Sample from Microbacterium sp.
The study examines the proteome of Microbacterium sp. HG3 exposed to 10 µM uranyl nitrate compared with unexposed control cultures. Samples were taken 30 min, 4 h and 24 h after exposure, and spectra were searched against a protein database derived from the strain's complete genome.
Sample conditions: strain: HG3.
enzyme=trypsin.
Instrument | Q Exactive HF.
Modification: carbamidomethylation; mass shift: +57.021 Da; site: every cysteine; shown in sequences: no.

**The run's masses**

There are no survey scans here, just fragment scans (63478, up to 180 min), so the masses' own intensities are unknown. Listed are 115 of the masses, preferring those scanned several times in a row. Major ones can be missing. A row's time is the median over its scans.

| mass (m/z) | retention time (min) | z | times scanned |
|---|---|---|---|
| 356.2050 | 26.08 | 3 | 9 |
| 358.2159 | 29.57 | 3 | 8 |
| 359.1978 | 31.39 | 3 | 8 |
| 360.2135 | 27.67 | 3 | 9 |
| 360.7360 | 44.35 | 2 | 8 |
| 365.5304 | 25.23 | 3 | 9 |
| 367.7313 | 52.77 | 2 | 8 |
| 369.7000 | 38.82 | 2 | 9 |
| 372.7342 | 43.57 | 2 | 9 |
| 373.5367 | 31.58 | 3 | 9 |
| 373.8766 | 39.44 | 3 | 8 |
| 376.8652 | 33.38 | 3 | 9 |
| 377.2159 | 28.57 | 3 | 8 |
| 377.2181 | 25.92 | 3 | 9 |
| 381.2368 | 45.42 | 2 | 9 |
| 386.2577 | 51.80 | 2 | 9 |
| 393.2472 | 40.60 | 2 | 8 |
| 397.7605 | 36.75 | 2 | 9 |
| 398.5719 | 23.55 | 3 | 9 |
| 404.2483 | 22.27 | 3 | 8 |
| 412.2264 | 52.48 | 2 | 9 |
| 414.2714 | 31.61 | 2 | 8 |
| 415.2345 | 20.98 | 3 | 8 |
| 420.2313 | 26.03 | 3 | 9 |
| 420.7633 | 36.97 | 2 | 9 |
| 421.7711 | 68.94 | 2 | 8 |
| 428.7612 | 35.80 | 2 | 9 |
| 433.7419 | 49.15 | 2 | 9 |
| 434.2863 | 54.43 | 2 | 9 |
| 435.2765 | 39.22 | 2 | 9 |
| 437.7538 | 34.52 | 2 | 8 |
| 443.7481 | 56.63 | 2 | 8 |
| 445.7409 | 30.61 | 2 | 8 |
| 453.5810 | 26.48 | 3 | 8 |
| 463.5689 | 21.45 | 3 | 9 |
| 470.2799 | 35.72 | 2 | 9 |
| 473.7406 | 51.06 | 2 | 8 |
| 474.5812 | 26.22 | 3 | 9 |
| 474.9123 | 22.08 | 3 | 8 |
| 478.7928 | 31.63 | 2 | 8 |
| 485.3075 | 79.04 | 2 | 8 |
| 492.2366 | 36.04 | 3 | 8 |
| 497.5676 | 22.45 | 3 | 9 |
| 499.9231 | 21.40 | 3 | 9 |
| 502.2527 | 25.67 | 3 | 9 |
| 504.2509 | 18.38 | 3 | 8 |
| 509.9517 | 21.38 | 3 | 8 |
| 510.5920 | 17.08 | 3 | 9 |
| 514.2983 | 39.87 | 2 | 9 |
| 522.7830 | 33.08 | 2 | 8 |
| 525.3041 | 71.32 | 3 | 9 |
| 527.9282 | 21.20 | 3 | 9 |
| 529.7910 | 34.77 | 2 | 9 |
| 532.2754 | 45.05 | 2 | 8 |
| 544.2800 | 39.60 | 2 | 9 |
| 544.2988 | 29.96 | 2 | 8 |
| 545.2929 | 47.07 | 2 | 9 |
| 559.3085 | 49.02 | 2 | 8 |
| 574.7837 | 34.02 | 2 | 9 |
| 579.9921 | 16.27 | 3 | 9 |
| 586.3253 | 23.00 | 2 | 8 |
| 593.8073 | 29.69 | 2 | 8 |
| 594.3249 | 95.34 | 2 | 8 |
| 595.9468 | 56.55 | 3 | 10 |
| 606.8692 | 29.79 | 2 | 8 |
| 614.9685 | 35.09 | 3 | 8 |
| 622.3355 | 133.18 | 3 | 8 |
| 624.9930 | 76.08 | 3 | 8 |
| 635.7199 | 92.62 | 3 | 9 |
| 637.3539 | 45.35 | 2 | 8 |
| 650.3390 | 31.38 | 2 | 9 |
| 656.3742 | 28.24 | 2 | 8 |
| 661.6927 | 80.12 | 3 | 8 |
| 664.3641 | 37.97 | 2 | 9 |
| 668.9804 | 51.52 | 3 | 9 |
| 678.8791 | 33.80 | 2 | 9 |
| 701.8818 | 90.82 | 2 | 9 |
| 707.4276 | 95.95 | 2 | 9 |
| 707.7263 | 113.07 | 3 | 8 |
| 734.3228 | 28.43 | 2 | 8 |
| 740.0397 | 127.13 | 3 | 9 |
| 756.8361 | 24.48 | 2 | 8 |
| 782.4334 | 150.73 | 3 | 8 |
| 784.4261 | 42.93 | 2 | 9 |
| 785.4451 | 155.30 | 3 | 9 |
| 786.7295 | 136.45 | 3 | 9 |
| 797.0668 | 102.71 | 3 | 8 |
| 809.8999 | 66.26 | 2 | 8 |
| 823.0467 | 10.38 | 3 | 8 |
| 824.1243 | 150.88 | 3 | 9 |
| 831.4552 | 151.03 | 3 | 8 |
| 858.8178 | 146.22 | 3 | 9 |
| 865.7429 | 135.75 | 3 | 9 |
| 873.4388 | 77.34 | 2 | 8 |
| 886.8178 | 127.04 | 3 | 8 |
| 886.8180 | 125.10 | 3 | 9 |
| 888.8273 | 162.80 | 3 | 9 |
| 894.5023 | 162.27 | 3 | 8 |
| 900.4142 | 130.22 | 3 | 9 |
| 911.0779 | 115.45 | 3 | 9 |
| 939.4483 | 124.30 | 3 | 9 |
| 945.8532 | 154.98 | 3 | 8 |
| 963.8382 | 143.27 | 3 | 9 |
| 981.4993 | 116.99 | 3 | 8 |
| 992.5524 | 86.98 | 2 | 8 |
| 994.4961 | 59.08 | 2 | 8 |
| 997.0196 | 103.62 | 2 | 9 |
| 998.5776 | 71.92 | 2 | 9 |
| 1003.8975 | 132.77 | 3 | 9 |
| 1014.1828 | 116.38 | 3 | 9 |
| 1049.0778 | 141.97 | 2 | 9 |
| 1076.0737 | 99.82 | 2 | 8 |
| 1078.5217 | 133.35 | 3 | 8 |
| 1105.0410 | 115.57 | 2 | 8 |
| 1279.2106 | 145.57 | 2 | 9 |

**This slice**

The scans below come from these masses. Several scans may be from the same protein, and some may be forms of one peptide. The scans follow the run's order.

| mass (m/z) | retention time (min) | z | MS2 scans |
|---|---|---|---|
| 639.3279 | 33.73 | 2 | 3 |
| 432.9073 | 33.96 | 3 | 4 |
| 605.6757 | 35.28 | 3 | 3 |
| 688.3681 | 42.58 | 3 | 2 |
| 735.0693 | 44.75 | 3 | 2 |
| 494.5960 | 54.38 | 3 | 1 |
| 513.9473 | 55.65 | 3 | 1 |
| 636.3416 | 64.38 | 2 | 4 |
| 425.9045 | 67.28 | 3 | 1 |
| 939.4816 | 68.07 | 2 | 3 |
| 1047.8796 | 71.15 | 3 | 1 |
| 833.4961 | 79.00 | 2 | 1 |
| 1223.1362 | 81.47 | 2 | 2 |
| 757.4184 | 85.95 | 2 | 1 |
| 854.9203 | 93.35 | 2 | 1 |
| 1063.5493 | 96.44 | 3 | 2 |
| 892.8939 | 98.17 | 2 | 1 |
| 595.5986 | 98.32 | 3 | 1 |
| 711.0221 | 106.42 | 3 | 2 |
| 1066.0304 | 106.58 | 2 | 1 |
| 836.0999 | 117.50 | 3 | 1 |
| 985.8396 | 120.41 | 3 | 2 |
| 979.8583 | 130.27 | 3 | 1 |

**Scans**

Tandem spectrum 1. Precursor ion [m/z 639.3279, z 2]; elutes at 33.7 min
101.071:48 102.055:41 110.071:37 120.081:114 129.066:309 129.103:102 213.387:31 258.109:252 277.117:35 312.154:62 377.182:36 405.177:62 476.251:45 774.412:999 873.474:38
Candidates, best first: {"GAEFVPATTAASR": "90%"}
Annotation:
774.412 y8
129.066 b2
258.109 b3
120.081 F immonium
405.177 b4
101.071 a2
102.055 E immonium
873.474 y9
377.182 a4
277.117 internal-EF

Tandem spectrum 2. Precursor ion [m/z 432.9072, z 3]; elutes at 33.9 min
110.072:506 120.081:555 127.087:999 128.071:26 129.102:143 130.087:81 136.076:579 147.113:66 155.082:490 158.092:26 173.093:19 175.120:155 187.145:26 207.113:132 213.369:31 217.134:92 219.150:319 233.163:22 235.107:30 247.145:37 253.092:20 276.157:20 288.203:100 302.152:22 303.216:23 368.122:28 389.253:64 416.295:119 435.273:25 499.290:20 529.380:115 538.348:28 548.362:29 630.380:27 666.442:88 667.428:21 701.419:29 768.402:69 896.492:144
Candidates, best first: {"GPFVDDHLLRK": "99%"}
Protein: 30S ribosomal protein S19 (rpsS, A0ACD4B4A0, Microbacterium maritypicum)
Annotation:
127.087 a2
120.081 F immonium
110.072 H immonium
155.082 b2
219.150 internal-FV-28
896.492 y7
129.102 y1-18
416.295 y3
529.380 y4
666.442 y5
130.087 y1-17
147.113 y1
247.145 internal-FV
368.122 internal-DDH
303.216 y2
302.152 b3
253.092 internal-DH

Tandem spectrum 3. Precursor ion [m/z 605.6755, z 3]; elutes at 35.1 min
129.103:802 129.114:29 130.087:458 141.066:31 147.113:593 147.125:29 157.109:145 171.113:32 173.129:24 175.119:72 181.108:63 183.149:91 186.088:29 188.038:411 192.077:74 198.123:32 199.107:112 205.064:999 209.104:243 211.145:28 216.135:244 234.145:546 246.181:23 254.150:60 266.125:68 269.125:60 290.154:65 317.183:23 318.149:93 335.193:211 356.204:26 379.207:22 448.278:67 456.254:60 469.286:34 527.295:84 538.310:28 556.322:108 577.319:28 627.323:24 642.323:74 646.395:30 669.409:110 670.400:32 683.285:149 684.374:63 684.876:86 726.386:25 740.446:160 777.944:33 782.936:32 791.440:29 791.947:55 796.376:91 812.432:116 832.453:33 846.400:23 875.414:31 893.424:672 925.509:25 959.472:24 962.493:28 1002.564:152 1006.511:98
Candidates, best first: {"RQAISLAINRDEITSK": "99%"}
Annotation:
129.103 y1-18
147.113 y1
234.145 y2
130.087 y1-17
216.135 y2-18
335.193 y3
740.446 b7
669.409 b6
556.322 b5
684.876 b12^2+ iso1
448.278 y4
684.374 b12^2+
791.947 b14^2+ iso1
469.286 b4
129.114 a1
791.440 b14^2+
962.493 y8
538.310 b5-18
577.319 y5
356.204 b3
317.183 y3-18
Further peaks fit a co-eluting peptide: AHGLGEPVGFVK, 2+, precursor 605.83. Ions: b2 209.104, y2 246.181, b3 266.125, b4 379.207, y6 646.395, y8 832.453, y10 1002.564

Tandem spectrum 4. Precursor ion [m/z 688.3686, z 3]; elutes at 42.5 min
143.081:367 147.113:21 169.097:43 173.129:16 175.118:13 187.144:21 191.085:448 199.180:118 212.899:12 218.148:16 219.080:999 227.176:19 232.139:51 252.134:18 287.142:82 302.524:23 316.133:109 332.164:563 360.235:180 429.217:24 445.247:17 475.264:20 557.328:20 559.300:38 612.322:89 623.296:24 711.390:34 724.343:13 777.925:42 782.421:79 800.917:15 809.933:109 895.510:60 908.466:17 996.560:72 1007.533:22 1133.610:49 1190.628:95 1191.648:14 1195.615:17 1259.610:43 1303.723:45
Candidates, best first: {"SMIIPAM[Oxidation]LGHTIAVHDGRK": "99%"}
Protein: 30S ribosomal protein S19 (rpsS, A0ACD4B4A0, Microbacterium maritypicum)
Annotation:
219.080 b2
332.164 b3
191.085 a2
360.235 y3
199.180 internal-II-28
316.133 internal-PAM[Oxidation]
809.933 y15^2+
1190.628 y11
612.322 y5
782.421 y7
996.560 y9
895.510 y8
1133.610 y10
1303.723 y12
169.097 internal-PA
777.925 y15-64^2+
711.390 y6
429.217 internal-IPAM[Oxidation]
623.296 internal-PAM[Oxidation]LGH
147.113 y1
475.264 y4
227.176 internal-II
445.247 b4
800.917 y15-18^2+

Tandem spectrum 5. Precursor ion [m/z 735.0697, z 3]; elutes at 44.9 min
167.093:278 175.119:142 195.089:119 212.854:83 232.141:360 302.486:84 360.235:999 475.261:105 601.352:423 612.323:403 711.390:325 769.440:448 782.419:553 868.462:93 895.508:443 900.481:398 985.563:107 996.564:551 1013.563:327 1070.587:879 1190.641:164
Relative to scan 4, the neutral mass is about 140.10 Da heavier. Shared peaks include scan 4's y3, y4, y5, y6, y7, y8, y9 and y11.
Candidates, best first: {"RSMIIPAMLGHTIAVHDGRK": "99%"}
Protein: 30S ribosomal protein S19 (rpsS, A0ACD4B4A0, Microbacterium maritypicum)
Annotation:
360.235 y3
1070.587 b10
782.419 y7
996.564 y9
769.440 b7
895.508 y8
601.352 b5
612.323 y5
900.481 b8
1013.563 b9
711.390 y6
167.093 internal-GH-28
1190.641 y11
195.089 internal-GH
475.261 y4

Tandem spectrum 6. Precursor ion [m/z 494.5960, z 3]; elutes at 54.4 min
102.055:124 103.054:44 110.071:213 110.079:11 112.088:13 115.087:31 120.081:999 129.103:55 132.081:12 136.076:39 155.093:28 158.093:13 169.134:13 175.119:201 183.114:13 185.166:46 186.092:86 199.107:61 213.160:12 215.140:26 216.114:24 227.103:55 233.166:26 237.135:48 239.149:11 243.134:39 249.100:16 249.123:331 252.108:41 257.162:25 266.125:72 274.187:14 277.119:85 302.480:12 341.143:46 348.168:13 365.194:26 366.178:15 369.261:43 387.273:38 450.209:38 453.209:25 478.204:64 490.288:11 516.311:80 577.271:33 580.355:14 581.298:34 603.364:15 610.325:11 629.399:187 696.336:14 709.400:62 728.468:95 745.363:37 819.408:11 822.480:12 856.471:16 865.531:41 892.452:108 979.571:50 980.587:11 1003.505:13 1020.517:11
Candidates, best first: {"FEPENHVLEIVR": "99%"}
Annotation:
120.081 F immonium
249.123 a2
110.071 H immonium
175.119 y1
629.399 y5
102.055 E immonium
728.468 y6
277.119 b2
516.311 y4
478.204 internal-PENH
199.107 internal-EP-28
227.103 internal-EP
979.571 y8
237.135 internal-HV
185.166 internal-VL-28
341.143 internal-PEN
369.261 y3-18
252.108 internal-NH
865.531 y7
243.134 internal-LE
387.273 y3
577.271 internal-PENHV
215.140 internal-LE-28
257.162 y2-17
274.187 y2
158.093 y1-17
112.088 R-17 immonium
213.160 internal-VL
490.288 y8^2+

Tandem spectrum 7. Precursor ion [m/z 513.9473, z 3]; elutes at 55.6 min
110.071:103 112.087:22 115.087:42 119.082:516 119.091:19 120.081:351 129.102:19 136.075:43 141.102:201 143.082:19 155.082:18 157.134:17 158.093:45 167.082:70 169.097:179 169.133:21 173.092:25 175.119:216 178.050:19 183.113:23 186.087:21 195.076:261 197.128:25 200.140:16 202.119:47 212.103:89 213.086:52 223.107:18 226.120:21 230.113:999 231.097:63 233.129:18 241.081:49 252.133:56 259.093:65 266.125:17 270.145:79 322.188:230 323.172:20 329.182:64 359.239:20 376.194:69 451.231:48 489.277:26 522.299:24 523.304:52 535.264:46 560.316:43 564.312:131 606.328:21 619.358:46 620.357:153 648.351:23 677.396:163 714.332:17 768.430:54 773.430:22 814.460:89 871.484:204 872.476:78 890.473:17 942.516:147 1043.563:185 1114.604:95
Candidates, best first: {"TQVPATAGHLLEFR": "99%"}
Protein: PAC2 family protein (PWF71_07655, A0AAJ6AQP2, Microbacterium maritypicum)
Annotation:
230.113 b2
120.081 F immonium
322.188 y2
175.119 y1
871.484 y7
141.102 internal-PA-28
1043.563 y9
169.097 internal-PA
677.396 y5
942.516 y8
564.312 y4
110.071 H immonium
1114.604 y10
814.460 y6
212.103 b2-18
270.145 internal-PAT
329.182 b3
252.133 internal-PAT-18
213.086 b2-17
451.231 y3
202.119 a2
535.264 internal-PATAGH
158.093 y1-17
173.092 internal-AT
197.128 internal-VP
112.087 R-17 immonium
606.328 y11^2+
169.133 internal-VP-28
226.120 y3^2+
155.082 internal-AT-18
266.125 internal-AGH

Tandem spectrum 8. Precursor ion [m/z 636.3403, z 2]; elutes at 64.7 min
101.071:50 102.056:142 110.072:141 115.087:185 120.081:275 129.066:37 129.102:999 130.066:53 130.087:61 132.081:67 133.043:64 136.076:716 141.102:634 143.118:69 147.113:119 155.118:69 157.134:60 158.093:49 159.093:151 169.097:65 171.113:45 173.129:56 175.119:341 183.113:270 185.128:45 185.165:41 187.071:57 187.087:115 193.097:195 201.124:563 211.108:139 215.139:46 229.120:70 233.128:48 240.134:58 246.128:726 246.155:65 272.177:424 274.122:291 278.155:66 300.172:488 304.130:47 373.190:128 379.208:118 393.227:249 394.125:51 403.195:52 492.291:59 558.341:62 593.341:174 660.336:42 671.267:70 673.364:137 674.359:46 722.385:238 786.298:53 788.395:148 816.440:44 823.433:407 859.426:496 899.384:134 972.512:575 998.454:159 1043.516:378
Candidates, best first: {"IWIADDQLAAR": "99%"}
Annotation:
972.512 y9
859.426 y8
300.172 b2
272.177 a2
175.119 y1
159.093 W immonium
788.395 y7
673.364 y6
246.155 y2
558.341 y5
101.071 Q immonium
158.093 y1-17
Further peaks fit a co-eluting peptide: EVGYTETIFGR, 2+, precursor 636.32. Ions: b2 229.120, y3 379.208, y4 492.291, y5 593.341, y6 722.385, y7 823.433, y9 1043.516

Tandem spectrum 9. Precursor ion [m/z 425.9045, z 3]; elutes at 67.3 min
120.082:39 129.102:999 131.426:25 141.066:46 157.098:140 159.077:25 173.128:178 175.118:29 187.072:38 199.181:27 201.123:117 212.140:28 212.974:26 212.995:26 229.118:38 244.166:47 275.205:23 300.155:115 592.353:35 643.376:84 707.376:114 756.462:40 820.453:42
Candidates, best first: {"GVADLLDAVM[Oxidation]KK": "90%"}
Annotation:
129.102 a2
157.098 b2
201.123 internal-DL-28
300.155 internal-ADL
707.376 y6
643.376 y6-64
820.453 y7
756.462 y7-64
229.118 internal-DL
187.072 internal-AD
592.353 y5
159.077 internal-AD-28
275.205 y2

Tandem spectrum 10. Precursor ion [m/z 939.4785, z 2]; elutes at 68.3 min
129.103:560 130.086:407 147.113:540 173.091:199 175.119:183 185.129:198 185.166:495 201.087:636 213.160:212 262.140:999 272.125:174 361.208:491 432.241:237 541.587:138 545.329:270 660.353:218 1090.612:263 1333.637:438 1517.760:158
Candidates, best first: {"AEATDGDKFVALDLAVDK": "99%"}
Protein: Ribosome hibernation promoting factor (raiA, A0AAD3X458, Microbacterium maritypicum)
Annotation:
262.140 y2
201.087 b2
129.103 y1-18
147.113 y1
361.208 y3
1333.637 b13
130.086 y1-17
545.329 y5
1090.612 y10
432.241 y4
660.353 y6
173.091 a2
185.129 internal-AL
272.125 b3
1517.760 b15

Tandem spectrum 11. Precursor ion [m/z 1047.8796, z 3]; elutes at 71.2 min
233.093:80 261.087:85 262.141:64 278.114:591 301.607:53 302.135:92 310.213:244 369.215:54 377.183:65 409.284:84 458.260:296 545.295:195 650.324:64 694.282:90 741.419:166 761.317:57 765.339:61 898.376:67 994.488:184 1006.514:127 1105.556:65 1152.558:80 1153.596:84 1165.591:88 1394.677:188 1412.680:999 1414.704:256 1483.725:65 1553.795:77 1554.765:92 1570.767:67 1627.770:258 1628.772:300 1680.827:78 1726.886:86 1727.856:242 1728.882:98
Candidates, best first: {"GYRDSDAKLPLVVVGSAPYSAGYTQEIQR isolated at M+1": "90%"}
Annotation:
1412.680 y12
1628.772 y15 iso1
1627.770 y15
310.213 internal-PLV
545.295 y4
1394.677 y12-18
994.488 y8
1006.514 b9
694.282 b6
409.284 internal-PLVV
1152.558 y10
1570.767 y14
1483.725 y13

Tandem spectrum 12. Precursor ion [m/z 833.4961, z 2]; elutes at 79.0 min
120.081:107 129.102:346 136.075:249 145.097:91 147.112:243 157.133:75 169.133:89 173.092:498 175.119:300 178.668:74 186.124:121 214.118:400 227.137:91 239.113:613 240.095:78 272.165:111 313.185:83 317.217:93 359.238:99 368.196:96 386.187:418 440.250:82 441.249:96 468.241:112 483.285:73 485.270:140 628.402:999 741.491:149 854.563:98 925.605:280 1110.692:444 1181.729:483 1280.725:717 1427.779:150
Candidates, best first: {"TAVNVAGQALIPTIVAK": "99%"}
Protein: Dicarboxylate/amino acid:cation symporter (NMQ05_15715, A0ACD4B4E3, Microbacterium maritypicum)
Annotation:
628.402 y6
173.092 b2
1181.729 y12
1110.692 y11
214.118 internal-VN
129.102 y1-18
925.605 y9
147.112 y1
741.491 y7
485.270 b5
186.124 internal-VN-28
468.241 b5-17
272.165 b3
854.563 y8
368.196 b4-18
317.217 y3
145.097 a2
313.185 internal-VNV

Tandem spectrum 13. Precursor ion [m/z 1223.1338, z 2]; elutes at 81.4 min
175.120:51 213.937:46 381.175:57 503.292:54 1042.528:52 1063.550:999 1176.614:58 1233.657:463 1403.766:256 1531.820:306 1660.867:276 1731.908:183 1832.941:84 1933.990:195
Candidates, best first: {"LPDSVTTAEGAGIGIPAGTAYQSLR": "90%"}
Annotation:
1063.550 y10
1233.657 y12
1531.820 y16
1660.867 y17
1403.766 y14
1933.990 y20
1731.908 y18
1832.941 y19
503.292 y4
175.120 y1

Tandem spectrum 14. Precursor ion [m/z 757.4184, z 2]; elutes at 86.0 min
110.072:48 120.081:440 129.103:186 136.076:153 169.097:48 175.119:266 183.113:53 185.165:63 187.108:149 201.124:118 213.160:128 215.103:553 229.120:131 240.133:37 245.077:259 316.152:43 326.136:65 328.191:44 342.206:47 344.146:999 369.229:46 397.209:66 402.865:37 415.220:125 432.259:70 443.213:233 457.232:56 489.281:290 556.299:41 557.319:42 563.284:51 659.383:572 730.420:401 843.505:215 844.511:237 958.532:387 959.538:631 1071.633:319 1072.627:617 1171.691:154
Candidates, best first: {"VDEVIDLAGIGSVAR": "99%"}
Protein: ABC transporter ATP-binding protein (NMQ05_13590, A0ACD4B3V4, Microbacterium maritypicum)
Annotation:
344.146 b3
659.383 y7
215.103 b2
730.420 y8
958.532 y10
489.281 y5
175.119 y1
245.077 internal-DE
443.213 b4
843.505 y9
187.108 a2
229.120 internal-EV
213.160 internal-VI
415.220 a4
201.124 internal-EV-28
432.259 y4
326.136 b3-18
185.165 internal-VI-28
457.232 internal-DEVI
316.152 a3
556.299 b5

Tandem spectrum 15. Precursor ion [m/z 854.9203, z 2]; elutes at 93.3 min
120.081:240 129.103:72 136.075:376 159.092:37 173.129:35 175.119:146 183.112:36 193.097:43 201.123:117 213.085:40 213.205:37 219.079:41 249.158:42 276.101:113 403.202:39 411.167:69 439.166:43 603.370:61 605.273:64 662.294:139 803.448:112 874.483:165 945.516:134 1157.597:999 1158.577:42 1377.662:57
Candidates, best first: {"ISMGYPDAAAEALMLR": "99%"}
Protein: MoxR family ATPase (PWF71_13170, A0AAJ5SFS6, Microbacterium maritypicum)
Annotation:
1157.597 y11
136.075 Y immonium
874.483 y8
175.119 y1
945.516 y9
201.123 b2
276.101 internal-SMG
803.448 y7
603.370 y5
439.166 internal-SMGY
219.079 internal-SM
213.085 internal-PD
183.112 b2-18
173.129 a2

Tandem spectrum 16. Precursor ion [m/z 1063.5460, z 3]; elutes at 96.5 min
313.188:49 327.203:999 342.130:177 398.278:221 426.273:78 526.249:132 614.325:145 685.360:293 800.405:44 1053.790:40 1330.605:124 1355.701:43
Candidates, best first: {"IVNVPEDLAPDELTAEKAQELIDAPVAGDR": "60%"}
Annotation:
327.203 b3
685.360 y7
398.278 a4
342.130 internal-PED
614.325 y6
526.249 internal-PEDLA
426.273 b4
313.188 internal-VNV

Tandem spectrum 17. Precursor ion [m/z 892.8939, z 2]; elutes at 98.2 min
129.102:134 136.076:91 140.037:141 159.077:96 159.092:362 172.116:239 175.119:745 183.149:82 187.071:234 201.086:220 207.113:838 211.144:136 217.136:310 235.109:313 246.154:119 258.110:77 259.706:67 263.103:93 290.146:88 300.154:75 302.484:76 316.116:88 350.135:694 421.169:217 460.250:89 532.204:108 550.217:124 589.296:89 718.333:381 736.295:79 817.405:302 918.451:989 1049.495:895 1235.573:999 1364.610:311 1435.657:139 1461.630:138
Candidates, best first: {"SFDAEWMTVEEAVDR": "99%"}
Protein: Ribosome hibernation promoting factor (raiA, A0AAD3X458, Microbacterium maritypicum)
Annotation:
1235.573 y10
918.451 y8
1049.495 y9
207.113 a2
175.119 y1
350.135 b3
718.333 y6
159.092 W immonium
235.109 b2
1364.610 y11
817.405 y7
187.071 internal-DA
201.086 internal-AE
421.169 b4
1435.657 y12
550.217 b5
532.204 b5-18
159.077 internal-DA-28
263.103 internal-FD
460.250 y4
589.296 y5
290.146 y2
316.116 internal-DAE
736.295 b6
300.154 internal-EAV

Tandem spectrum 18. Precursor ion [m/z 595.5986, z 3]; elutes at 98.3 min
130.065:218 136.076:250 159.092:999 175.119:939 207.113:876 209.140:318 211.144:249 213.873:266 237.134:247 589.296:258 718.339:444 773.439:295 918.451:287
Same neutral mass as scan 17, in a different charge state and at about the same time. Recurring here: that scan's y1, y5, y6 and y8.
Candidates, best first: {"SFDAEWMTVEEAVDR": "90%"}
Protein: Ribosome hibernation promoting factor (raiA, A0AAD3X458, Microbacterium maritypicum)
Annotation:
159.092 W immonium
175.119 y1
207.113 a2
718.339 y6
918.451 y8
589.296 y5

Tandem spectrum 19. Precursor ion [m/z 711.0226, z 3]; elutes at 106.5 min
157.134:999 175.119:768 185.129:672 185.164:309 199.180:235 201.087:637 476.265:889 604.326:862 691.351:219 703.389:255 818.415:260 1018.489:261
Candidates, best first: {"ALAELQNMLEAEDVQGLMR": "90%"}
Annotation:
157.134 a2
476.265 y4
604.326 y5
175.119 y1
185.129 b2
201.087 internal-AE
1018.489 y9
818.415 y7
703.389 y6

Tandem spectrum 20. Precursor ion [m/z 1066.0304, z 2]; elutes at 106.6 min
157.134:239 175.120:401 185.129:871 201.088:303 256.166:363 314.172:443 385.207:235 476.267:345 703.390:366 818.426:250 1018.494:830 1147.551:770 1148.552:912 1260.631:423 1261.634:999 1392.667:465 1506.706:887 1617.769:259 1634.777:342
Same neutral mass as scan 19, in a different charge state and at about the same time. Recurring here: scan 19's b2, y1, y4, y6, y7 and y9.
Candidates, best first: {"ALAELQNMLEAEDVQGLMR": "99%"}
Annotation:
1148.552 y10 iso1
185.129 b2
1018.494 y9
1147.551 y10
314.172 internal-LAE
1260.631 y11
175.120 y1
703.390 y6
256.166 b3
476.267 y4
201.088 internal-AE
818.426 y7
157.134 a2
385.207 b4

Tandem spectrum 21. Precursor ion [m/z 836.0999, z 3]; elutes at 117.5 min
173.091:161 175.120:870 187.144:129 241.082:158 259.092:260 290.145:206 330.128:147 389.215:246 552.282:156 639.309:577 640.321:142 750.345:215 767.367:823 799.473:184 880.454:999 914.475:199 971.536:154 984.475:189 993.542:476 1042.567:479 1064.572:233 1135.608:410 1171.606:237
Candidates, best first: {"RPFIATIDGAEEAAALLQSYVDR": "99%"}
Annotation:
880.454 y7
175.120 y1
767.367 y6
639.309 y5
1042.567 b10
993.542 y8
1135.608 y10
259.092 internal-EE
389.215 y3
1171.606 b11
1064.572 y9
750.345 y6-17
290.145 y2
799.473 b7
173.091 internal-AT
241.082 internal-EE-18
552.282 y4
971.536 b9
330.128 internal-AEE

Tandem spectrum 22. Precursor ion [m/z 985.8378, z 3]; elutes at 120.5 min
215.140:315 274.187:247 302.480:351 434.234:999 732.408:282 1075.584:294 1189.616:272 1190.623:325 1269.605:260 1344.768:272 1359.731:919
Candidates, best first: {"TLAGTM[Oxidation]TDAATYGAALAGIDTQIQAVSTAR": "60%"}
Annotation:
434.234 y4
1359.731 y13
1190.623 y11 iso1
215.140 b2
732.408 y7
1189.616 y11

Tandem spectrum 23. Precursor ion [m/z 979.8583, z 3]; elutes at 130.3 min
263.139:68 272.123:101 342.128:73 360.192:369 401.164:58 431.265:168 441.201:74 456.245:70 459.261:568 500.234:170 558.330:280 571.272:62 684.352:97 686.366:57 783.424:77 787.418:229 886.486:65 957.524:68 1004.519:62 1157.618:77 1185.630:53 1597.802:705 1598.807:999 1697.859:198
Candidates, best first: {"AIVGDLDVPVYVVPDEVAEAVTGFAVHR": "90%"}
Annotation:
1598.807 y15 iso1
1597.802 y15
459.261 internal-VPVY
360.192 internal-PVY
558.330 internal-PVYVV
787.418 y7
272.123 internal-VGD
684.352 b7
783.424 b8
342.128 internal-PDE
456.245 b5
957.524 y9
886.486 y8
401.164 internal-GDLD
686.366 y6

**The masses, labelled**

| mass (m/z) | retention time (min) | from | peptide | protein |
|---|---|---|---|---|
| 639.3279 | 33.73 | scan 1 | GAEFVPATTAASR | - |
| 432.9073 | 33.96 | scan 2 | GPFVDDHLLRK | rpsS |
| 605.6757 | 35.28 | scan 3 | RQAISLAINRDEITSK | - |
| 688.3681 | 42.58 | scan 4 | SMIIPAM[Oxidation]LGHTIAVHDGRK | rpsS |
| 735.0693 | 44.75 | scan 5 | RSMIIPAMLGHTIAVHDGRK | rpsS |
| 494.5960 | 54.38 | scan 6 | FEPENHVLEIVR | - |
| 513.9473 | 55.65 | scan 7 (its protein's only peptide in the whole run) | TQVPATAGHLLEFR | PAC2 family protein (A0AAJ6AQP2) (rests on one peptide) |
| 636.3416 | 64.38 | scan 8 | IWIADDQLAAR | - |
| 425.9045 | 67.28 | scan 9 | GVADLLDAVM[Oxidation]KK | - |
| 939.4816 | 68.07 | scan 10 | AEATDGDKFVALDLAVDK | raiA |
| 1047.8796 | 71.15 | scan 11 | GYRDSDAKLPLVVVGSAPYSAGYTQEIQR isolated at M+1 | - |
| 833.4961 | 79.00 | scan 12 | TAVNVAGQALIPTIVAK | Dicarboxylate/amino acid:cation symporter (A0ACD4B4E3) |
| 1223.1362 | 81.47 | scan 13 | LPDSVTTAEGAGIGIPAGTAYQSLR | - |
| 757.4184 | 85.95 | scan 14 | VDEVIDLAGIGSVAR | ABC transporter ATP-binding protein (A0ACD4B3V4) |
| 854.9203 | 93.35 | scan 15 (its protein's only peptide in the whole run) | ISMGYPDAAAEALMLR | MoxR family ATPase (A0AAJ5SFS6) (rests on one peptide) |
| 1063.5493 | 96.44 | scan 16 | IVNVPEDLAPDELTAEKAQELIDAPVAGDR (uncertain) | - |
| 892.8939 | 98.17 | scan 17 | SFDAEWMTVEEAVDR | raiA |
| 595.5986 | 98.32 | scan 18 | SFDAEWMTVEEAVDR | raiA |
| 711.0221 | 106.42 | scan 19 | ALAELQNMLEAEDVQGLMR | - |
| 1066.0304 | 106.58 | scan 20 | ALAELQNMLEAEDVQGLMR | - |
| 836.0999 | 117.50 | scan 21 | RPFIATIDGAEEAAALLQSYVDR | - |
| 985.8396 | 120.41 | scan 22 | TLAGTM[Oxidation]TDAATYGAALAGIDTQIQAVSTAR (uncertain) | - |
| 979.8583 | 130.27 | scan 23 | AIVGDLDVPVYVVPDEVAEAVTGFAVHR | - |

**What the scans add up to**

- Scans 2, 4 and 5: 3 peptides of 30S ribosomal protein S19 (rpsS, A0ACD4B4A0, Microbacterium maritypicum). These scans cover residues 8-18 and 37-56 of its 93 residues.
- Scans 10, 17 and 18: 2 peptides of Ribosome hibernation promoting factor (raiA, A0AAD3X458, Microbacterium maritypicum). These scans cover residues 69-86 and 157-171 of its 218 residues.